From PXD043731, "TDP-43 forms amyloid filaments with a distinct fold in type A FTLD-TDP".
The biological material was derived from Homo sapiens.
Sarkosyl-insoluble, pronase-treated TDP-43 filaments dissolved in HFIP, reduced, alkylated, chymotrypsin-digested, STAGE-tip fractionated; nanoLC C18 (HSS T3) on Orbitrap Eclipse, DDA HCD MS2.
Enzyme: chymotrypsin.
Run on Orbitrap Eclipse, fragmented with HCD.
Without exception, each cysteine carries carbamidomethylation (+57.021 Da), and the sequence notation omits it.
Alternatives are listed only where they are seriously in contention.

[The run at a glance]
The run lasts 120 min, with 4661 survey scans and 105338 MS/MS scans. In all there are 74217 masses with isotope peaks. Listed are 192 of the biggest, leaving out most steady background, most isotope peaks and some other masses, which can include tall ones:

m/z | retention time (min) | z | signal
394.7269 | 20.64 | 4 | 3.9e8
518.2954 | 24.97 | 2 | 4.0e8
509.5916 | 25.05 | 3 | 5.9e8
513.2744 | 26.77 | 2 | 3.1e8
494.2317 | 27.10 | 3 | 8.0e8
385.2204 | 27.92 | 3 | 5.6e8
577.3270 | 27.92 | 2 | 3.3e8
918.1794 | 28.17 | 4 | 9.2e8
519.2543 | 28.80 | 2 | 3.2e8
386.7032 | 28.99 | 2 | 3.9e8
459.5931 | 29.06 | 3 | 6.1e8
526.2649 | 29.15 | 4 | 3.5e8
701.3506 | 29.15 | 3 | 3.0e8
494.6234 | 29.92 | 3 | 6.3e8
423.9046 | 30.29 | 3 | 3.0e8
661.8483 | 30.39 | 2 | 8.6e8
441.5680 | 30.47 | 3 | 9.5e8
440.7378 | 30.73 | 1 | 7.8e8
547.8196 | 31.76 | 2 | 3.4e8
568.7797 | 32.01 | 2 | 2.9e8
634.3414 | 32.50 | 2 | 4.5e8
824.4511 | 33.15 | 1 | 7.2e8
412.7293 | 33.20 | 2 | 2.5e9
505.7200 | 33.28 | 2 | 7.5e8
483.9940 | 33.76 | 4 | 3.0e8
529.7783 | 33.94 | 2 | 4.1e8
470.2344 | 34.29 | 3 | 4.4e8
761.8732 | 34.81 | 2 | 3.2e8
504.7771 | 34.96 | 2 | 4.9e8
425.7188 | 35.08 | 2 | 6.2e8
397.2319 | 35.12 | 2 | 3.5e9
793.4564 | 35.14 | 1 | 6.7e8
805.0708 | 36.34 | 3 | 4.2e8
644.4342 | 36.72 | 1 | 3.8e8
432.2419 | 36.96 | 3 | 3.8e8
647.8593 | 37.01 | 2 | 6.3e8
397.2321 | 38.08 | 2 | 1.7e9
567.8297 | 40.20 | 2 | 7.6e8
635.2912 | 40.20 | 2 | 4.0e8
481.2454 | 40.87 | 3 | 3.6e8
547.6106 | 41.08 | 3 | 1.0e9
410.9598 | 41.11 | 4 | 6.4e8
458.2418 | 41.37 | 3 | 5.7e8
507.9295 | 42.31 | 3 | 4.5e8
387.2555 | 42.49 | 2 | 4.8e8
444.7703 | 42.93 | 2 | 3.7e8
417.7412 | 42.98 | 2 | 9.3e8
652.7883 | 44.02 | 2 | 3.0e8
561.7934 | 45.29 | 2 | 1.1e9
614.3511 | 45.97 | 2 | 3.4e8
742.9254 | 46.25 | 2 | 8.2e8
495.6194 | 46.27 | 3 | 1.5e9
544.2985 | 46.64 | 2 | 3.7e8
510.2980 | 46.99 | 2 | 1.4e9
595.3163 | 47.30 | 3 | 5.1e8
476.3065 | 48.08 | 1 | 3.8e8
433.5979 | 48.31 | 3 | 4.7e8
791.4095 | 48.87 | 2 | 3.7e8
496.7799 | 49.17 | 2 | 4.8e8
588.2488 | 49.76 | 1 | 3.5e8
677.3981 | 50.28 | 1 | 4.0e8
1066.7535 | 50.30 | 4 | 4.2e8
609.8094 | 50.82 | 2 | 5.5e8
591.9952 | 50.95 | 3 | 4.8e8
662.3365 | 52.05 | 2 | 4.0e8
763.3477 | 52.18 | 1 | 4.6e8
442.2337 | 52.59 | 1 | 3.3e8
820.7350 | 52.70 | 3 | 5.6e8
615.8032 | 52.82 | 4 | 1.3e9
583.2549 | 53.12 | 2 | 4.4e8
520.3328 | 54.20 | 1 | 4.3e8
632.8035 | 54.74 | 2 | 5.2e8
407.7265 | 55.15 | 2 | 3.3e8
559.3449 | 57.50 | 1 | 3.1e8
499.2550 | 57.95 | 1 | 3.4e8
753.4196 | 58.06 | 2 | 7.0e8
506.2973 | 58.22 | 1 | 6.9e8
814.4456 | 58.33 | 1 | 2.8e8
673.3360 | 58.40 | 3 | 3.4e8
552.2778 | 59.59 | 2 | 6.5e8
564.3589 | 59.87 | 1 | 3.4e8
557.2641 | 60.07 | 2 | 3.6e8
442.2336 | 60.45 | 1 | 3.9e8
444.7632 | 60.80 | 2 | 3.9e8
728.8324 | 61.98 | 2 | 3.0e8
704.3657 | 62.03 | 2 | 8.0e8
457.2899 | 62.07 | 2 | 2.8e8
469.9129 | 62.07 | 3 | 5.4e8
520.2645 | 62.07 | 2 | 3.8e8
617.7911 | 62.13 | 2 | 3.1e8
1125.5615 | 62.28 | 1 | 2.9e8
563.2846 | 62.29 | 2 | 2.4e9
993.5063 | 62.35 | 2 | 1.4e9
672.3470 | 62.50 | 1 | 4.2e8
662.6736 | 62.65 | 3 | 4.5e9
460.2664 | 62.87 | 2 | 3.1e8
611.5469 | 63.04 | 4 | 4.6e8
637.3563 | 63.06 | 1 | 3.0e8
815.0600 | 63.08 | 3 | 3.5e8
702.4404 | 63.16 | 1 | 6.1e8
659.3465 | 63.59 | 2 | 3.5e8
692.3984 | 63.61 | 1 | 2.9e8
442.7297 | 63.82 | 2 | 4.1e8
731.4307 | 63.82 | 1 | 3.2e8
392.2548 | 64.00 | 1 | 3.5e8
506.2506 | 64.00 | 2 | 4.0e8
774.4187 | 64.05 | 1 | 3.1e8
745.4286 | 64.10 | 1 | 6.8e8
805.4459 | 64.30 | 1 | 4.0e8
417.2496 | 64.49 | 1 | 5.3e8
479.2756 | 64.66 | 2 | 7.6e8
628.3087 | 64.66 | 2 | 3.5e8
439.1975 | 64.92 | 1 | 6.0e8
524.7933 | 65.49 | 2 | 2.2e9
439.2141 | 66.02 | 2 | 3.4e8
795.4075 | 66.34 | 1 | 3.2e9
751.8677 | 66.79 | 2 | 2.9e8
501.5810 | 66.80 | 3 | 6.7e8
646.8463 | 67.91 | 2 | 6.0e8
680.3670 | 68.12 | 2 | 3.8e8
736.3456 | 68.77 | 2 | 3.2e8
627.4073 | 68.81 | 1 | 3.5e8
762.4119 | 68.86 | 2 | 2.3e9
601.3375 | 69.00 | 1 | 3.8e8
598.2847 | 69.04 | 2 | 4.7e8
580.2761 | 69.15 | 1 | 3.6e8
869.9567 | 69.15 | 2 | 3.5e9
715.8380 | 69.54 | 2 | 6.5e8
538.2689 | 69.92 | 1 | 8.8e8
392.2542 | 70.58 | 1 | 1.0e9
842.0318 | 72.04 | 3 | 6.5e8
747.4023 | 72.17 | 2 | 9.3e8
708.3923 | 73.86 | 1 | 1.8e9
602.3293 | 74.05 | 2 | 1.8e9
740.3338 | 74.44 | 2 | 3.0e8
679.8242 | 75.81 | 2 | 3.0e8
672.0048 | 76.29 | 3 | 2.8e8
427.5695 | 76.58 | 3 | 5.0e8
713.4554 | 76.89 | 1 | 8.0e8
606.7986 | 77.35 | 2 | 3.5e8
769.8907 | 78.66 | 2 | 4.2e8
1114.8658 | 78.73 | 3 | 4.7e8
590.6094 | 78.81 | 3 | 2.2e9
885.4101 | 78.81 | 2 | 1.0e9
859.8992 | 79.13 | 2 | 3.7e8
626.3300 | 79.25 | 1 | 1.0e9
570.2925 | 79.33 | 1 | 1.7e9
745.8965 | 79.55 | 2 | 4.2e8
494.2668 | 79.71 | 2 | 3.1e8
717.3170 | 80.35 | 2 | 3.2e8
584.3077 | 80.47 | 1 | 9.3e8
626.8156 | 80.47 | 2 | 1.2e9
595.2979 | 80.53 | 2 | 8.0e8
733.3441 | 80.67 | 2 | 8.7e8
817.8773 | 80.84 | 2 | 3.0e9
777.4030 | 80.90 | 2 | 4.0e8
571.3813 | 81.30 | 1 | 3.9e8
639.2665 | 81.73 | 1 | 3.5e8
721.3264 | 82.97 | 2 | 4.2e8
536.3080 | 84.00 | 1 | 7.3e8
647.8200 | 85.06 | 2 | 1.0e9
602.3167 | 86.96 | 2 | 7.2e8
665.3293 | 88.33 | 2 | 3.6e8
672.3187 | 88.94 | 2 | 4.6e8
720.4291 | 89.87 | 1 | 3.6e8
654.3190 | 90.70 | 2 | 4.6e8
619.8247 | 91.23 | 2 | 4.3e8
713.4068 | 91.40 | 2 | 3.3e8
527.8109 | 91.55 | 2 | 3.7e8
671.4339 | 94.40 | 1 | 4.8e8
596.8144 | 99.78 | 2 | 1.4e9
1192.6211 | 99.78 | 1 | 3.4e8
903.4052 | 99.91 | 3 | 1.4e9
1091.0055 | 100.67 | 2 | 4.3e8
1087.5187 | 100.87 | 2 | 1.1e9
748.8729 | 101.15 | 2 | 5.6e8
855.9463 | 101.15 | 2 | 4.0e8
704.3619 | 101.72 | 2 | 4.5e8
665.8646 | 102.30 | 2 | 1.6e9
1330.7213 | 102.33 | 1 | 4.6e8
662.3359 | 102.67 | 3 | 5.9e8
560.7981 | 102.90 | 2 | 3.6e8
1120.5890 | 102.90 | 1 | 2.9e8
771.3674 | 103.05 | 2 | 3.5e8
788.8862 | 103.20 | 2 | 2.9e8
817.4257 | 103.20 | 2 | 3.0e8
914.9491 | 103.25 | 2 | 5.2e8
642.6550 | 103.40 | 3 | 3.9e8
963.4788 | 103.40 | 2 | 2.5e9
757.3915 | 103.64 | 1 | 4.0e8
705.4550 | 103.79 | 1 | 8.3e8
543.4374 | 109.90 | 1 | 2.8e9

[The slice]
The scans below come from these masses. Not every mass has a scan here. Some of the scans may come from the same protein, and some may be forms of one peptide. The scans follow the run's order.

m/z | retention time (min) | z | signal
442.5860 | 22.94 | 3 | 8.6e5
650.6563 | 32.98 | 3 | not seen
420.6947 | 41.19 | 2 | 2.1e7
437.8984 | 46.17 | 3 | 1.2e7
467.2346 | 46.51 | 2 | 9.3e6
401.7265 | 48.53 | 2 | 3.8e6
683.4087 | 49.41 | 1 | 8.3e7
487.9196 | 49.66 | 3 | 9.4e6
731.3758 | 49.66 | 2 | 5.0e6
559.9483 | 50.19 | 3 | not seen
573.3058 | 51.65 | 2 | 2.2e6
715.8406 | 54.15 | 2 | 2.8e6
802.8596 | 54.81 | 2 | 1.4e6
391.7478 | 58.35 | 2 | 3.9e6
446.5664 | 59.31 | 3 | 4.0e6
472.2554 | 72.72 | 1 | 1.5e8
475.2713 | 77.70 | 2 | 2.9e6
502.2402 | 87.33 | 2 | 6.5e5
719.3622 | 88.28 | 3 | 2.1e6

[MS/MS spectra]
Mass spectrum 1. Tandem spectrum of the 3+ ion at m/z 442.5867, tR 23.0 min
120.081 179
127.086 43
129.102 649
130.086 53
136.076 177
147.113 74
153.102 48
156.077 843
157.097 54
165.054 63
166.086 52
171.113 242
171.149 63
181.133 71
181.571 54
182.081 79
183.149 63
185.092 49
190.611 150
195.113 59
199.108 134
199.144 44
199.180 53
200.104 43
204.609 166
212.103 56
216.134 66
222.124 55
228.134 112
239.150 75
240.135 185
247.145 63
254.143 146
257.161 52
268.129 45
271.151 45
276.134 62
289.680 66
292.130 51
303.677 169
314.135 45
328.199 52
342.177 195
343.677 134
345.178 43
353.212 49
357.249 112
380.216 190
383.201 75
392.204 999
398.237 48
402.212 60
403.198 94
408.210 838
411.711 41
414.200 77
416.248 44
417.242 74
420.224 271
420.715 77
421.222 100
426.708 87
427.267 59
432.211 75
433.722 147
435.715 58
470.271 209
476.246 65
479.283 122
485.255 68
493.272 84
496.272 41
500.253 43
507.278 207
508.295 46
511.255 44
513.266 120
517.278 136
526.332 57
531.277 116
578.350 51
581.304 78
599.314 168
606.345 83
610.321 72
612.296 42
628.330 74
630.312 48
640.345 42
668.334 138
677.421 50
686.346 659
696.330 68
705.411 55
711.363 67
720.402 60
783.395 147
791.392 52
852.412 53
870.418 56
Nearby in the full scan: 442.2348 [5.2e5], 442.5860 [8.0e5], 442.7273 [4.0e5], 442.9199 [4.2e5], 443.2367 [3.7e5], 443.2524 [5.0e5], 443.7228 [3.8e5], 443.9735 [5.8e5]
Peptide call: RGGHVVVQKAQF (0.99)
Protein: Vesicular glutamate transporter 1 (SLC17A7, Q9P2U7)
Assigned peaks: imm. F 120.081; y1 166.086; b4 2+ 204.609; y4 2+ 247.145; b5 2+ 254.143; b3 271.151; y2-H2O 276.134; b6 2+ 303.677; b7 2+ 353.212; a4 380.216; b4 408.210; b8 2+ 417.242; y4-NH3 476.246; a5 479.283; y4 493.272; b5 507.278; b10-NH3 2+ 508.295; a6 578.350; b6 606.345; a7 677.421; b7 705.411; y6 720.402

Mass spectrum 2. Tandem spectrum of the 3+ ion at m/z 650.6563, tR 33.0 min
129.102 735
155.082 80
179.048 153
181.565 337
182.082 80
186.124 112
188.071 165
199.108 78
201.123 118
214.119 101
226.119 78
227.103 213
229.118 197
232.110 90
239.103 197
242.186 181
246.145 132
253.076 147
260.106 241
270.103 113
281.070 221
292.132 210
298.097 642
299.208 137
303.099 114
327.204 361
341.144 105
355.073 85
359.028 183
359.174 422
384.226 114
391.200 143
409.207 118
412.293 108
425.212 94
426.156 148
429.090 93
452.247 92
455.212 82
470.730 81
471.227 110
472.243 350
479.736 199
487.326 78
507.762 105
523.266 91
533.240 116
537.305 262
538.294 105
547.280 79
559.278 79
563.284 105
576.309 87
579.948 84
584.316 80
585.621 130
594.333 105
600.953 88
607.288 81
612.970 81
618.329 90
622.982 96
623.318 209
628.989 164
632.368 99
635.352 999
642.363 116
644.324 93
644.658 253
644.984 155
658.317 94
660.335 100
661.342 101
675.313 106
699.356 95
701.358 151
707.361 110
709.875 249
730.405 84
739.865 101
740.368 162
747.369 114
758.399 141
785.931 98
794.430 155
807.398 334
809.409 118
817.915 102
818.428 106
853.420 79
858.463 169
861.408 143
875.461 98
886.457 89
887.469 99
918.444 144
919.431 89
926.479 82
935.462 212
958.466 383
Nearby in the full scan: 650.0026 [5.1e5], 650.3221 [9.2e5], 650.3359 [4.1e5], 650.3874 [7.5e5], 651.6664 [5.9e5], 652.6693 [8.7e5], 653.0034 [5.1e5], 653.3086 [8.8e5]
Peptide call: CRKIAEGAQ[Deamidated]QGDPLSRY (0.40); alternatively CRKIAEGAQQGDPLSRY with an M+1 precursor (0.30); alternatively CRKIAEGAQQ[Deamidated]GDPLSRY (0.15)
Protein: N-acetyl-D-glucosamine kinase (NAGK, Q9UJ70)
Assigned peaks (first sequence): y1 182.082; b3-H2O 2+ 214.119; y3 425.212; y4 538.294; y10-H2O 2+ 559.278; b10-H2O 2+ 563.284; y5-NH3 618.329; y5 635.352; precursor-H2O 3+ 644.658; precursor-NH3 3+ 644.984; b12 2+ 658.317; a6 730.405; b6 758.399; y7 807.398; a8 858.463; b8 886.457; y8-NH3 918.444; y8 935.462

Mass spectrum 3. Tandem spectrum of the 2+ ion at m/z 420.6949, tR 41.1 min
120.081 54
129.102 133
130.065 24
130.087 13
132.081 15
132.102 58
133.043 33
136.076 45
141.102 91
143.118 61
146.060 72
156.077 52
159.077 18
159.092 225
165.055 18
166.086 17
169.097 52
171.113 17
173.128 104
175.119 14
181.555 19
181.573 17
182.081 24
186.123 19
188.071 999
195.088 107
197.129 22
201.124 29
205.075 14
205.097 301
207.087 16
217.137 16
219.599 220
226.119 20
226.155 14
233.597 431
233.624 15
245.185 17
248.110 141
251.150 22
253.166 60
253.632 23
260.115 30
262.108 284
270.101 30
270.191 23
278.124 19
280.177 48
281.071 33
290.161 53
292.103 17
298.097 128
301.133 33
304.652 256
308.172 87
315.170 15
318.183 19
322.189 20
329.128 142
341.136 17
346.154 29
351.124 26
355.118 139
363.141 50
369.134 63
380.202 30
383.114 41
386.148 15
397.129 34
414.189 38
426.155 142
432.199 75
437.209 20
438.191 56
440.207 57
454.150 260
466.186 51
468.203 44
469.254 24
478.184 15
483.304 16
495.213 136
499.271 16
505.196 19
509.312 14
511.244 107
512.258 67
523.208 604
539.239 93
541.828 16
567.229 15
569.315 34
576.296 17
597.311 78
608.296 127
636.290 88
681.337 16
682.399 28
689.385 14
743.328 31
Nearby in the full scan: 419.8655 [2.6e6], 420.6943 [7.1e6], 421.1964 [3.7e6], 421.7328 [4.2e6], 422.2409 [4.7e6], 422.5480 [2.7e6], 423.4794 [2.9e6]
Peptide call: PACHGIW (0.99)
Protein: Vesicular glutamate transporter 1 (SLC17A7, Q9P2U7) (or a close relative)
Assigned peaks: imm. C(cam) 133.043; a2 141.102; imm. W 159.092; b2 169.097; y1 205.097; b4 2+ 233.597; b5 2+ 262.108; a3 301.133; int(HGI) 308.172; y2 318.183; b3 329.128; int(CHG) 355.118; int(ACH) 369.134; int(ACHG) 426.155; a4 438.191; b4 466.186; int(CHGI) 468.203; a5 495.213; b5-H2O 505.196; y4 512.258; b5 523.208; a6 608.296; b6 636.290; y6 743.328

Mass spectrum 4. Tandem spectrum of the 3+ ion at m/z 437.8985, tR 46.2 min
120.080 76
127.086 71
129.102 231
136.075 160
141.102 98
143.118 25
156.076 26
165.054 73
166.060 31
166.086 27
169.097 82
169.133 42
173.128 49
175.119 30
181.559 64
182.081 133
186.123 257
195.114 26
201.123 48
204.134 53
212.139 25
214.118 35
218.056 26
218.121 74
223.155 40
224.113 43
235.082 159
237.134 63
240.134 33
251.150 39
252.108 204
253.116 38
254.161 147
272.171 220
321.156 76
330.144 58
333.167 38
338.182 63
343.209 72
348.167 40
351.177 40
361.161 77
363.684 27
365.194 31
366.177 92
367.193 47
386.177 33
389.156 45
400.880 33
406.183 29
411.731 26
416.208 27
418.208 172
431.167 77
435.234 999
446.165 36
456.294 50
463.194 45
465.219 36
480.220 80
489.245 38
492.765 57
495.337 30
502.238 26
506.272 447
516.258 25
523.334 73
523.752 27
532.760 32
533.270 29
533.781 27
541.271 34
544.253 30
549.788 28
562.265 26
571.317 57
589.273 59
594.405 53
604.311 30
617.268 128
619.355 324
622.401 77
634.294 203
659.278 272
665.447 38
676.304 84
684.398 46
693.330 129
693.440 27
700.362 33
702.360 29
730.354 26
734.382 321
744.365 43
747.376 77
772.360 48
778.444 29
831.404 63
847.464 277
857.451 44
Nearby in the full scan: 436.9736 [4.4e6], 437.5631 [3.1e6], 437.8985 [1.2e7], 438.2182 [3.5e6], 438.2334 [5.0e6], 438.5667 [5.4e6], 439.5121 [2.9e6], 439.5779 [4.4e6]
Peptide call: NVNHLDIAPRY (0.99)
Protein: Vesicular glutamate transporter 1 (SLC17A7, Q9P2U7) (or a close relative)
Assigned peaks: imm. Y 136.075; int(AP-CO) 141.102; int(AP) 169.097; y1 182.081; a2 186.123; b2 214.118; y3 2+ 218.121; int(HL-CO) 223.155; int(NH-CO) 224.113; int(HL) 251.150; int(NH) 252.108; int(PR) 254.161; y2-NH3 321.156; y2 338.182; int(VNH) 351.177; int(NHL) 365.194; int(HLD) 366.177; y3-NH3 418.208; y3 435.234; b4 465.219; int(NHLD) 480.220; y4-NH3 489.245; y8 2+ 492.765; y4 506.272; y9-NH3 2+ 541.271; y9 2+ 549.788; y5 619.355; b6-NH3 676.304; b6 693.330; y6 734.382; y7 847.464

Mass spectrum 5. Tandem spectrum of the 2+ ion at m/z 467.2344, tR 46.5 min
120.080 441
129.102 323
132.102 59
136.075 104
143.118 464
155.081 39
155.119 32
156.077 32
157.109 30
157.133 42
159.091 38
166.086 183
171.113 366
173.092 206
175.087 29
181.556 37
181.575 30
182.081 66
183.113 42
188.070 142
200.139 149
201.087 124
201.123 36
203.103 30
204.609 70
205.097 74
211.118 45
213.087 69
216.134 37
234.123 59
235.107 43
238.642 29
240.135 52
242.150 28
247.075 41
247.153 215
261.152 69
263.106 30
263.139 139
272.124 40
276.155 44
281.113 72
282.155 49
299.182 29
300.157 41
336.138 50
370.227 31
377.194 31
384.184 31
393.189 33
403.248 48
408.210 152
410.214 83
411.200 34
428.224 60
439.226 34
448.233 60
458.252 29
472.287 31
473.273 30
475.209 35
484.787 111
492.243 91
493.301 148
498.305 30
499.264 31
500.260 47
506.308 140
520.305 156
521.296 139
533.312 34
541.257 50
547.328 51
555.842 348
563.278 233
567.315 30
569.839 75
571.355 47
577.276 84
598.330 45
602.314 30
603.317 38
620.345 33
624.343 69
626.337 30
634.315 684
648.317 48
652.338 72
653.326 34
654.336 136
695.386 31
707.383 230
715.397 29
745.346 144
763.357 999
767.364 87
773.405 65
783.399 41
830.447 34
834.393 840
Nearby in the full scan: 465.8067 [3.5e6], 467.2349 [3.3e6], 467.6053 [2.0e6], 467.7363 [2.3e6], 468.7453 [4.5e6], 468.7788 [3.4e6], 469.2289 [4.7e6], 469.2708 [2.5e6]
Peptide call: VAEAARMW (0.99)
Protein: Gamma-aminobutyric acid type B receptor subunit 1 (GABBR1, Q9UBS5)
Assigned peaks: a2 143.118; imm. W 159.091; b2 171.113; y1 205.097; int(AEA) 272.124; int(AAR) 299.182; b3 300.157; y2 336.138; int(EAAR) 428.224; y3-NH3 475.209; y3 492.243; y4 563.278; b6 598.330; y5 634.315; y6-H2O 745.346; y6 763.357; y7 834.393
Probably co-isolated: RHNIMDF/2 at m/z 466.72, with y1 166.086; y2 281.113; b3 408.210; b4 521.296; b5 652.338; b6 767.364

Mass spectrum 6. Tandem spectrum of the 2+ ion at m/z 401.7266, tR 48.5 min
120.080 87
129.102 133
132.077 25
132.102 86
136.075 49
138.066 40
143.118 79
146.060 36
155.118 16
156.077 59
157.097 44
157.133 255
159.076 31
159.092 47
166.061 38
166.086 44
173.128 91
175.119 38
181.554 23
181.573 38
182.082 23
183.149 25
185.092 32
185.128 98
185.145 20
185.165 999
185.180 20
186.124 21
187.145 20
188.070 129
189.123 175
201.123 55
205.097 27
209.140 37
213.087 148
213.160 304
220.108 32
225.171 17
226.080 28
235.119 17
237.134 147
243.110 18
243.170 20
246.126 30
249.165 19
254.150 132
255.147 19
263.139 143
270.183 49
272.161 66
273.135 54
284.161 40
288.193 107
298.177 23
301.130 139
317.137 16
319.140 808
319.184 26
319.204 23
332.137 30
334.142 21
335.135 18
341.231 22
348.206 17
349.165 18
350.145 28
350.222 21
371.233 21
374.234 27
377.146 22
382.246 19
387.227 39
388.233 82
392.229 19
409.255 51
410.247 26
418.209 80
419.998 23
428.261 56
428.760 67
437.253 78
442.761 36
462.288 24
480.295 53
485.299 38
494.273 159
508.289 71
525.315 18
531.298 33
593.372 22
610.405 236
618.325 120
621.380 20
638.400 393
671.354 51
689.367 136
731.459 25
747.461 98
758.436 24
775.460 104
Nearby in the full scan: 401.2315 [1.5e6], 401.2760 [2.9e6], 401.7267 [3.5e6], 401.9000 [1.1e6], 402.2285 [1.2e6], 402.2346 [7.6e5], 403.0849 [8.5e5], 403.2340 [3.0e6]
Peptide call: IASLVHY (0.99)
Protein: Vesicular glutamate transporter 1 (SLC17A7, Q9P2U7)
Assigned peaks: imm. Y 136.075; a2 157.133; y1 182.082; b2 185.128; b3-H2O 254.150; b3 272.161; y2-H2O 301.130; y2 319.140; int(LVH) 350.222; y3 418.209; int(SLVH) 437.253; y4 531.298; y5 618.325; y6-H2O 671.354; y6 689.367

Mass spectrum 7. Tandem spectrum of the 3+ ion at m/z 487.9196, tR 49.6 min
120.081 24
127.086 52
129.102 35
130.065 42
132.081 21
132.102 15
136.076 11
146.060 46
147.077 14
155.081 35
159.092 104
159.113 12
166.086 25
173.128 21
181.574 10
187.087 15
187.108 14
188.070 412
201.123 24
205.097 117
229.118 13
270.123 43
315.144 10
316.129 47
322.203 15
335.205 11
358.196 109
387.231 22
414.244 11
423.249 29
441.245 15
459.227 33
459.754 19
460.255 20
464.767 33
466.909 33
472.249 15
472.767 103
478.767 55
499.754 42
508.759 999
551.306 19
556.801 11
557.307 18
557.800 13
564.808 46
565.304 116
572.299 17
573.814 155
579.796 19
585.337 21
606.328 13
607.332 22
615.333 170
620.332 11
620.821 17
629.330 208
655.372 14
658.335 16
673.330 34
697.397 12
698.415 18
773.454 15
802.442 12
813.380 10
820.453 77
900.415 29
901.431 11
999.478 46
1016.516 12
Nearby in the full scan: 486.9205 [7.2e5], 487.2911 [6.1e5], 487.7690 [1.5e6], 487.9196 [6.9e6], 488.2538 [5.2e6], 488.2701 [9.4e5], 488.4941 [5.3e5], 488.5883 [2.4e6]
Peptide call: VSDTRRVSDIQW (0.90)
Protein: Phosphomevalonate kinase (PMVK, Q15126)
Assigned peaks: imm. W 159.092; a2 159.113; y1-H2O 187.087; b2 187.108; int(DI-CO) 201.123; y1 205.097; int(DI) 229.118; y2-H2O 315.144; y2-NH3 316.129; b6 2+ 358.196; b9-H2O 2+ 499.754; b9 2+ 508.759; b10 2+ 565.304; y9-NH3 2+ 572.299; b11-H2O 2+ 620.332; b11-NH3 2+ 620.821; b11 2+ 629.330; y11-NH3 2+ 673.330; b9-NH3 999.478; b9 1016.516

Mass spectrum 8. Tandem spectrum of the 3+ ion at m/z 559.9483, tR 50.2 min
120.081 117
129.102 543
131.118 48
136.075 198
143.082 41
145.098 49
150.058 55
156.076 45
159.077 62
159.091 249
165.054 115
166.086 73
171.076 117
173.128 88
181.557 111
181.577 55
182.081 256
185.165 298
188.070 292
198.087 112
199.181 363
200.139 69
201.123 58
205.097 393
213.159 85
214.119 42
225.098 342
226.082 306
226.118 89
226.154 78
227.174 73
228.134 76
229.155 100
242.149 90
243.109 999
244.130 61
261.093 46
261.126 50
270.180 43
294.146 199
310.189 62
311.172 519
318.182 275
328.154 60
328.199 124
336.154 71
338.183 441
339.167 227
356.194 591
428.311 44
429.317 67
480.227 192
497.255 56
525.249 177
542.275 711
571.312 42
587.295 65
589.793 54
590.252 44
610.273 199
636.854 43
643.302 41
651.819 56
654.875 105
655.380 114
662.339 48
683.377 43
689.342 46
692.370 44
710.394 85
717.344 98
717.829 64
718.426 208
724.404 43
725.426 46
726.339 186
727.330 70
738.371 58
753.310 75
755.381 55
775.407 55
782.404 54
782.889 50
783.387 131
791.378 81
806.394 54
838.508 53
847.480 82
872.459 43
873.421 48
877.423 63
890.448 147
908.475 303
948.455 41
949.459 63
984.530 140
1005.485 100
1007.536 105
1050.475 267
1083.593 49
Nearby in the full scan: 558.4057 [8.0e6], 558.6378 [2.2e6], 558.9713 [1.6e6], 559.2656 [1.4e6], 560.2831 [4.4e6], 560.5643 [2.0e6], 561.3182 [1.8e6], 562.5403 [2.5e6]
Peptide call: LIGTDKCVERINEM (0.90)
Protein: N-acetyl-D-glucosamine kinase (NAGK, Q9UJ70)
Assigned peaks: y1 150.058; a2 199.181; b2 227.174; y2-H2O 261.093; y9 2+ 589.793; y5 662.339; y12-H2O 2+ 717.344; y12-NH3 2+ 717.829; y12 2+ 726.339; y13 2+ 782.889; y6 791.378; y7-NH3 873.421; y7 890.448; y8 1050.475

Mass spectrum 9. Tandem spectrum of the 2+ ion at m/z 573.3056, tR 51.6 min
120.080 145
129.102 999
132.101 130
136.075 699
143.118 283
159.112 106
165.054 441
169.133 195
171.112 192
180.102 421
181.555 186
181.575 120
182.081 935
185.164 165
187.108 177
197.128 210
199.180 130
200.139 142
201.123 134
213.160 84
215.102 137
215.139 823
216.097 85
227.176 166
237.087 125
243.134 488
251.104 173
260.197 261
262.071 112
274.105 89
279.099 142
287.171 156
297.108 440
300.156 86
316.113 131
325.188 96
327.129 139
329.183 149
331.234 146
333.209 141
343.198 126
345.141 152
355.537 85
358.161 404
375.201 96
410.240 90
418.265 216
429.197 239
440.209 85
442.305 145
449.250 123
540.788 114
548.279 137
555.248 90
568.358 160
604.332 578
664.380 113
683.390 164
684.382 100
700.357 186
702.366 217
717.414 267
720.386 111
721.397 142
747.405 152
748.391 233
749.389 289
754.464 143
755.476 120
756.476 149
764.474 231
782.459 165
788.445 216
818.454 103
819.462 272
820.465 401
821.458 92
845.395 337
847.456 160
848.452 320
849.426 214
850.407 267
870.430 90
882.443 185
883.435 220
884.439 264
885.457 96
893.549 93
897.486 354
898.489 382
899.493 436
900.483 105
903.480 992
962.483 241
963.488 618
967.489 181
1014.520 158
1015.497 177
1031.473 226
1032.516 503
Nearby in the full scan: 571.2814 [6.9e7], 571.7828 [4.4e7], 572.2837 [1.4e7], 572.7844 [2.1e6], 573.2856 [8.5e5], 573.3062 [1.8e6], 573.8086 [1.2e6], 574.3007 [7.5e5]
Peptide call: IEDAIGESAKL (0.99)
Protein: Vesicular glutamate transporter 1 (SLC17A7, Q9P2U7)
Assigned peaks: y1 132.101; a2 215.139; b2 243.134; y2 260.197; int(GES) 274.105; int(SAK) 287.171; int(DAI) 300.156; int(EDA) 316.113; y3 331.234; int(GESA) 345.141; b3 358.161; y4 418.265; b4 429.197; y6 604.332; y7 717.414; y8 788.445; y9-H2O 885.457; y9 903.480; b10 1014.520; y10-NH3 1015.497; y10 1032.516

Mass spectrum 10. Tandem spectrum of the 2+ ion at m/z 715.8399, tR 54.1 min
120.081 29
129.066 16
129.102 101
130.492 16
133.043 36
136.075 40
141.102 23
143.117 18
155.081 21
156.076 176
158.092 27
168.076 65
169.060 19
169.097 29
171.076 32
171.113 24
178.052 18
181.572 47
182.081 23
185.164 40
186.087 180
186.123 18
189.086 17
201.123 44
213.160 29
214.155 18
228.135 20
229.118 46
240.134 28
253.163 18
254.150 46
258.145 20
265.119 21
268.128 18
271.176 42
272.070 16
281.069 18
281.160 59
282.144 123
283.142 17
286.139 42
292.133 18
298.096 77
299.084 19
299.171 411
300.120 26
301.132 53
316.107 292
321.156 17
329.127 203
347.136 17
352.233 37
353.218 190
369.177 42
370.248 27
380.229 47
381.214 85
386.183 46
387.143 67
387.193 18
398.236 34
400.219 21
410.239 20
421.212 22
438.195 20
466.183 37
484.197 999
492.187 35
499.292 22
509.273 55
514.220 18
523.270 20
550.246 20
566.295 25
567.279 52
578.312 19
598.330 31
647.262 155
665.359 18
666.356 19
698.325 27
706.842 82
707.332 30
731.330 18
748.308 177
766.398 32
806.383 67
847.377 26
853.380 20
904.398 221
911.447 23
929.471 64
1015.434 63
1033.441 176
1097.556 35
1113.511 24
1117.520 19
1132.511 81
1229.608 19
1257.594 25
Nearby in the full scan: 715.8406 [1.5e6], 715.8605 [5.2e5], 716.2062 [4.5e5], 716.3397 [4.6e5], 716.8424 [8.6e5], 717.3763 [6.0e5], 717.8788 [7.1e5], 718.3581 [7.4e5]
Peptide call: QGLVEGVTYPACH (0.99)
Protein: Vesicular glutamate transporter 1 (SLC17A7, Q9P2U7) (or a close relative)
Assigned peaks: imm. C(cam) 133.043; imm. Y 136.075; int(PA-CO) 141.102; int(GL-CO) 143.117; y1 156.076; a2 158.092; b2-H2O 168.076; b2-NH3 169.060; int(PA) 169.097; int(GL) 171.113; int(LV-CO) 185.164; b2 186.087; int(VT) 201.123; int(LV) 213.160; int(VE) 229.118; int(GVT-H2O) 240.134; int(GVT) 258.145; int(TY) 265.119; int(VEG-H2O) 268.128; a3 271.176; b3-H2O 281.160; b3-NH3 282.144; int(VEG) 286.139; y2-H2O 298.096; b3 299.171; y2 316.107; int(PAC) 329.127; b4-H2O 380.229; b4-NH3 381.214; y3 387.143; b4 398.236; y4 484.197; int(YPAC) 492.187; b5-H2O 509.273; b6-H2O 566.295; b6-NH3 567.279; y5 647.262; b7-H2O 665.359; precursor-NH3 2+ 707.332; y6 748.308; y7 847.377; y8 904.398; b9-H2O 929.471; y9-H2O 1015.434; y9 1033.441; b11-H2O 1097.556; y10 1132.511; b12-H2O 1257.594

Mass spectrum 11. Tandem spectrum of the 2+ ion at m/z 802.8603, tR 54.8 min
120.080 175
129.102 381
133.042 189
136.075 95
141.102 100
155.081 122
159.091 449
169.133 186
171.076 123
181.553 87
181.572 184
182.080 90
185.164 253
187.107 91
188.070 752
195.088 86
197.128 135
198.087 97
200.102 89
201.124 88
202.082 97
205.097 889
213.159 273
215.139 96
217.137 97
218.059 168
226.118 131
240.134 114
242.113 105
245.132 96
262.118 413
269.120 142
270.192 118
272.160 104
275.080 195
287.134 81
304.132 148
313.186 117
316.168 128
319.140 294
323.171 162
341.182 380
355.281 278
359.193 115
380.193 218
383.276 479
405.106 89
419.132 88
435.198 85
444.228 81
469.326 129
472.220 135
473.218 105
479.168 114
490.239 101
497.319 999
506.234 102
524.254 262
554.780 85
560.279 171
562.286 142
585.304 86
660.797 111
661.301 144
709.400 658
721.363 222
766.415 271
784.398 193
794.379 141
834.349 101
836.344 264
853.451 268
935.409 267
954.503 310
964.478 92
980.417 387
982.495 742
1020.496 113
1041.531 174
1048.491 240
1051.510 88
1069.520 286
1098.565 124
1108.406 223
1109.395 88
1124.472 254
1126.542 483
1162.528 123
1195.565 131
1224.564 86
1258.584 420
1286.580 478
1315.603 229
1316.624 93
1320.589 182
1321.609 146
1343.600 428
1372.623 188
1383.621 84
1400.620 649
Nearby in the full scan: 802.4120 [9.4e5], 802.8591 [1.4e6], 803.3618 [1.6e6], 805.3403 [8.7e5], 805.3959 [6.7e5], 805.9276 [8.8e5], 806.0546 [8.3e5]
Peptide call: RLINPDGSESGCGGW (0.99)
Protein: N-acetyl-D-glucosamine kinase (NAGK, Q9UJ70)
Assigned peaks: imm. C(cam) 133.042; imm. W 159.091; y1 205.097; int(GC) 218.059; y2 262.118; b2 270.192; int(GCG) 275.080; y3 319.140; a3 355.281; b3 383.276; a4 469.326; y4 479.168; b4 497.319; b6 709.400; b7 766.415; b8 853.451; a9 954.503; b9-H2O 964.478; b9 982.495; a10 1041.531; b10-H2O 1051.510; b10 1069.520; y11 1108.406; b11 1126.542; a12 1258.584; b12 1286.580; a13 1315.603; b13 1343.600; a14 1372.623; b14 1400.620

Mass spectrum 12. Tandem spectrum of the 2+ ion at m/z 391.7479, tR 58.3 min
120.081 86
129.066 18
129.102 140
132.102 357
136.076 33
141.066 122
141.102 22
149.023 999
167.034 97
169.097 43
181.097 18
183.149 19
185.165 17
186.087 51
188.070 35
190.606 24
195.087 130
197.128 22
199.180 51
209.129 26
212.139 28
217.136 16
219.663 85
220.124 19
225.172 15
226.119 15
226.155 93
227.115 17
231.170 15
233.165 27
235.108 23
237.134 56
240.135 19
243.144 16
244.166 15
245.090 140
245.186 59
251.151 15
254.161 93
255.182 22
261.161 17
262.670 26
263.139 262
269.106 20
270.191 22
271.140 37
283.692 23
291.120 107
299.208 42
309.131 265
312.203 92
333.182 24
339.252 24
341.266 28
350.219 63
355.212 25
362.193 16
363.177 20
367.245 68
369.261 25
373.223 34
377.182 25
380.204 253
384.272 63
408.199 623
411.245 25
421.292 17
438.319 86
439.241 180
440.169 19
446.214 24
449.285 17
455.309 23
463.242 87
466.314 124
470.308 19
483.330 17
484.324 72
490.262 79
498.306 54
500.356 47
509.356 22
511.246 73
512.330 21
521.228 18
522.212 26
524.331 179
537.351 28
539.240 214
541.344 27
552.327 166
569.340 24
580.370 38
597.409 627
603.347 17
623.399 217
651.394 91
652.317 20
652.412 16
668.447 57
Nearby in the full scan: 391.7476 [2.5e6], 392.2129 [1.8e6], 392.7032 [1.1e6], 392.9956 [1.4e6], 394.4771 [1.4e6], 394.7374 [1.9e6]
Peptide call: GGAPRLVL (0.99)
Protein: Phosphomevalonate kinase (PMVK, Q15126)
Assigned peaks: y1 132.102; b3 186.087; b5 2+ 220.124; int(GAP) 226.119; y2 231.170; y5 2+ 299.208; int(PRL) 367.245; int(RLV) 369.261; a5 411.245; b5 439.241; int(PRLV) 466.314; y4-NH3 483.330; y4 500.356; a6 524.331; b6 552.327; y5 597.409; a7 623.399; b7 651.394; y6 668.447

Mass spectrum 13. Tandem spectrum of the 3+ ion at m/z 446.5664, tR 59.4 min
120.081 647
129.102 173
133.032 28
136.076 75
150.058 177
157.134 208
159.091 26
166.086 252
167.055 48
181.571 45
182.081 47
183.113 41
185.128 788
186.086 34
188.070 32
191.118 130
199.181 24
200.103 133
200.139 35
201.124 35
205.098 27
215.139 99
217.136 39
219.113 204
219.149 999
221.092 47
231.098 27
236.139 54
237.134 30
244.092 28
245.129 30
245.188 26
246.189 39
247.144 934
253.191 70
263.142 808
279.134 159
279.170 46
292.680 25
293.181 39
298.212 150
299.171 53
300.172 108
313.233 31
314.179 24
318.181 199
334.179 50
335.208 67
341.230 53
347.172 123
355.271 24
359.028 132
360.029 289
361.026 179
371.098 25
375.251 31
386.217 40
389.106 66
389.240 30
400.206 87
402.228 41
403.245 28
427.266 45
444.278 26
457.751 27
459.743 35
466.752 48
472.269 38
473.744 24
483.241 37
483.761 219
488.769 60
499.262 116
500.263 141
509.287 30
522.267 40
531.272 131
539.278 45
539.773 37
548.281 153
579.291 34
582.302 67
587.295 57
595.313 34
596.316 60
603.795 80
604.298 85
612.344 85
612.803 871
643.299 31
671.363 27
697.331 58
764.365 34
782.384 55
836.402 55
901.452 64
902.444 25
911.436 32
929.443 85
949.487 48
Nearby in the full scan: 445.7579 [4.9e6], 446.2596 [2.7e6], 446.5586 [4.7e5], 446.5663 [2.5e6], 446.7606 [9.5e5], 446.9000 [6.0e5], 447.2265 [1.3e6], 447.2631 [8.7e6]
Peptide call: IEELRDRFPY (0.99)
Protein: N-acetyl-D-glucosamine kinase (NAGK, Q9UJ70)
Assigned peaks: imm. F 120.081; imm. Y 136.076; y1 182.081; a2 215.139; y2 279.134; y7 2+ 483.761; y8-H2O 2+ 539.278; y8-NH3 2+ 539.773; y8 2+ 548.281; y4 582.302; y9-H2O 2+ 603.795; y9-H2O 2+ M+1 604.298; y9 2+ 612.803; y5 697.331; y6-NH3 836.402; y7-NH3 949.487

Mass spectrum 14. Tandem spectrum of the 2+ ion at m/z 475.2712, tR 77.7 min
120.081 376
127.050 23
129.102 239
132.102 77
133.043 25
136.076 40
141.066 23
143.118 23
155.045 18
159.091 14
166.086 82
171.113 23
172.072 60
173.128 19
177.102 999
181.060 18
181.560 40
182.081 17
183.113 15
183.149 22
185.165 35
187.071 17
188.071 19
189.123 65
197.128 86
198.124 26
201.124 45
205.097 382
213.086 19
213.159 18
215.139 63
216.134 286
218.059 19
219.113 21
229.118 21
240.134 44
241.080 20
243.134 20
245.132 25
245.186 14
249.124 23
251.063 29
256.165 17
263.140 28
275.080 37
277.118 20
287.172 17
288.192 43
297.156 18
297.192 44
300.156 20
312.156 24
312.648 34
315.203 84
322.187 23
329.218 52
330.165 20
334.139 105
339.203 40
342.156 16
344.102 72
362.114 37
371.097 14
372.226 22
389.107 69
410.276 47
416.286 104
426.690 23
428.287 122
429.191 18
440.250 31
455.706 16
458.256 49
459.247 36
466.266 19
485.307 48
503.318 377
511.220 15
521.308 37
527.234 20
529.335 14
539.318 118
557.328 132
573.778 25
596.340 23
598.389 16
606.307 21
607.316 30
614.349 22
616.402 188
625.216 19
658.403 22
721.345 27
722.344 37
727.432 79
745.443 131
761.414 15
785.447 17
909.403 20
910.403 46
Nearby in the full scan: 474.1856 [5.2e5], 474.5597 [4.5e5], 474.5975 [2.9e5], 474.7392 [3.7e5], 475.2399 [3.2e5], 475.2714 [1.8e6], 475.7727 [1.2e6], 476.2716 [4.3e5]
Peptide call: GFEISKVGL (0.99)
Protein: Vesicular glutamate transporter 1 (SLC17A7, Q9P2U7)
Assigned peaks: imm. F 120.081; y1 132.102; y2-H2O 171.113; int(IS-CO) 173.128; a2 177.102; int(IS-H2O) 183.113; y2 189.123; int(SK-H2O) 198.124; int(IS) 201.124; b2 205.097; int(EI-CO) 215.139; int(SK) 216.134; int(EI) 243.134; int(FE-CO) 249.124; int(FE) 277.118; y3 288.192; int(SKV-H2O) 297.192; int(EIS-H2O) 312.156; int(SKV) 315.203; int(ISK) 329.218; int(EIS) 330.165; b3 334.139; int(SKVG) 372.226; y4 416.286; int(ISKV) 428.287; precursor-H2O 2+ 466.266; y5-H2O 485.307; y5 503.318; y6-H2O 598.389; y6 616.402; y7-H2O 727.432; y7 745.443; b7 761.414

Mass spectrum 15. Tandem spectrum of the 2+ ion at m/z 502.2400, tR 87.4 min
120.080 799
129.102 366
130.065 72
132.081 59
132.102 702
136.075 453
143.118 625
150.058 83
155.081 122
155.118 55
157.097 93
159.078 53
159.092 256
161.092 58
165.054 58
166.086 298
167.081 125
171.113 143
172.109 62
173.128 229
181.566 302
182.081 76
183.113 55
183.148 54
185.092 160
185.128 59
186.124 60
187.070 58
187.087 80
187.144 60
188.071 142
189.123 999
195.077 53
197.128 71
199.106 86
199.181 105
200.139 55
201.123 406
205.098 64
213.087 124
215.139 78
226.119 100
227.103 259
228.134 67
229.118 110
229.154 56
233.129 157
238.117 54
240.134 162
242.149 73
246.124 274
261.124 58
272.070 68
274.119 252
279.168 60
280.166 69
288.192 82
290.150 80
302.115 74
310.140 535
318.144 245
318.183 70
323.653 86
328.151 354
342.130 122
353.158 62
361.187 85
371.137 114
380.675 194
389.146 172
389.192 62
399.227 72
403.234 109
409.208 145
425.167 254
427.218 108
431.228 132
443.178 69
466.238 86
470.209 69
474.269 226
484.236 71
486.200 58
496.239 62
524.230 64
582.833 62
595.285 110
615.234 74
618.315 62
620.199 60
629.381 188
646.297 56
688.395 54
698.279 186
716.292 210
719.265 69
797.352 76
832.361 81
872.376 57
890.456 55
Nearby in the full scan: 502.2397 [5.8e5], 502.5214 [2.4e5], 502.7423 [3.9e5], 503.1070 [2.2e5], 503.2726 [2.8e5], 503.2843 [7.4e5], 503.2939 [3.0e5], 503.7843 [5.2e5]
Peptide call: SWDPETVGL (0.99)
Protein: Vesicular glutamate transporter 1 (SLC17A7, Q9P2U7)
Assigned peaks: y1 132.102; imm. W 159.092; y2-H2O 171.113; y2 189.123; a2 246.124; b2 274.119; y3 288.192; int(PET-H2O) 310.140; int(PET) 328.151; int(DPE) 342.130; b3-H2O 371.137; b3 389.146; int(PETV) 427.218; int(DPET) 443.178; b4 486.200; b5 615.234; b6-H2O 698.279; b6 716.292; b7-H2O 797.352; b8 872.376

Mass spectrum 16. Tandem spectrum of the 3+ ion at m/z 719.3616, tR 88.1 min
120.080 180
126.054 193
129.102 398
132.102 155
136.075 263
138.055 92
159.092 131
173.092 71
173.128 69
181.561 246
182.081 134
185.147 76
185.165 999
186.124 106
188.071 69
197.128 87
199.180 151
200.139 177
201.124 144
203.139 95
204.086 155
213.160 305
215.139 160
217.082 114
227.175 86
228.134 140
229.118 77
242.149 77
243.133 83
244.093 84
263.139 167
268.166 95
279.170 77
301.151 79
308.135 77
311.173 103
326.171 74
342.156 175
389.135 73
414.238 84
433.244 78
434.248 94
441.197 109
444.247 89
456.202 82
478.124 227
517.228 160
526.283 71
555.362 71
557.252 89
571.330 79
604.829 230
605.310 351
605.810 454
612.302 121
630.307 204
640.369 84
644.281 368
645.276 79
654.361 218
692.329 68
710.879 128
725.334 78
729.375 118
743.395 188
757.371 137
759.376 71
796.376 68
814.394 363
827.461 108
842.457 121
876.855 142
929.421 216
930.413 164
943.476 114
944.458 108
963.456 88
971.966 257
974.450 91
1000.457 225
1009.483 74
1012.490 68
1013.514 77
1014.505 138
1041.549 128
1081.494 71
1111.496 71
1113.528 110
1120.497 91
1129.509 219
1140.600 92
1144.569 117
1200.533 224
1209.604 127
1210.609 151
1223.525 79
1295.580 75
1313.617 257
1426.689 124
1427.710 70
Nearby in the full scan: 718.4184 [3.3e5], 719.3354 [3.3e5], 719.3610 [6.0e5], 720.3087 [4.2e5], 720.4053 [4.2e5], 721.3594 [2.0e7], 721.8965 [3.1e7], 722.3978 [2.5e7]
Peptide call: LVSEDGKILAEADGLSTNHW with an M+1 precursor (0.99)
Protein: N-acetyl-D-glucosamine kinase (NAGK, Q9UJ70)
Assigned peaks: imm. W 159.092; a2 185.165; b2 213.160; int(ADG) 244.093; int(DGK) 301.151; y2 342.156; int(SEDG) 389.135; int(DGKI) 414.238; y3 456.202; y4 557.252; b12-H2O 2+ 604.829; b12-NH3 2+ 605.310; b12-NH3 2+ M+1 605.810; y5 644.281; b7 729.375; y6 757.371; y7-H2O 796.376; y7 814.394; b8 842.457; y8 929.421; y18-NH3 2+ 963.456; y18 2+ 971.966; y9 1000.457; y19-H2O 2+ 1012.490; y10-H2O 1111.496; y10 1129.509; y11 1200.533; y12-H2O 1295.580; y12 1313.617; y13 1426.689

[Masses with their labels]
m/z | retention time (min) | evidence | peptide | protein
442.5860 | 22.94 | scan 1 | RGGHVVVQKAQF | SLC17A7
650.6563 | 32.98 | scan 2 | CRKIAEGAQ[Deamidated]QGDPLSRY (uncertain) | NAGK
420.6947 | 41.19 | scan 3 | PACHGIW | SLC17A7 (or a close relative)
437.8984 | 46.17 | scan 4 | NVNHLDIAPRY | SLC17A7 (or a close relative)
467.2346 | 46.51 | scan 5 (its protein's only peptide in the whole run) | VAEAARMW | GABBR1 (rests on one peptide)
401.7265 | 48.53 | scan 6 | IASLVHY | SLC17A7
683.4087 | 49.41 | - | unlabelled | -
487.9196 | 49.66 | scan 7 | VSDTRRVSDIQW | PMVK
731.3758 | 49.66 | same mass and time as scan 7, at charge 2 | VSDTRRVSDIQW | PMVK
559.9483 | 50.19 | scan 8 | LIGTDKCVERINEM | NAGK
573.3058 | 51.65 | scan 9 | IEDAIGESAKL | SLC17A7
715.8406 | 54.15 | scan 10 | QGLVEGVTYPACH | SLC17A7 (or a close relative)
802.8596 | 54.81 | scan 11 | RLINPDGSESGCGGW | NAGK
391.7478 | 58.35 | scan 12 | GGAPRLVL | PMVK
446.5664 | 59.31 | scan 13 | IEELRDRFPY | NAGK
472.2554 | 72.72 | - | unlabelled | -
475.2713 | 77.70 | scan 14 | GFEISKVGL | SLC17A7
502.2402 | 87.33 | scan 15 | SWDPETVGL | SLC17A7
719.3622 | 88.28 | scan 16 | LVSEDGKILAEADGLSTNHW with an M+1 precursor | NAGK

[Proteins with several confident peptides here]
- Scans 1, 3, 4, 6, 9, 10, 14 and 15: 8 peptides of Vesicular glutamate transporter 1 (SLC17A7, Q9P2U7). These scans cover residues 98-118, 179-194, 274-284, 334-342, 423-433 and 474-480 of its 560 residues. 3 of the peptides could also come from a close relative.
- Scans 2, 8, 11, 13 and 16: 5 peptides of N-acetyl-D-glucosamine kinase (NAGK, Q9UJ70). These scans cover residues 19-52, 88-97, 132-146 and 217-233 of its 344 residues.
- Scans 7 and 12: 2 peptides of Phosphomevalonate kinase (PMVK, Q15126). These scans cover residues 5-12 and 106-117 of its 192 residues.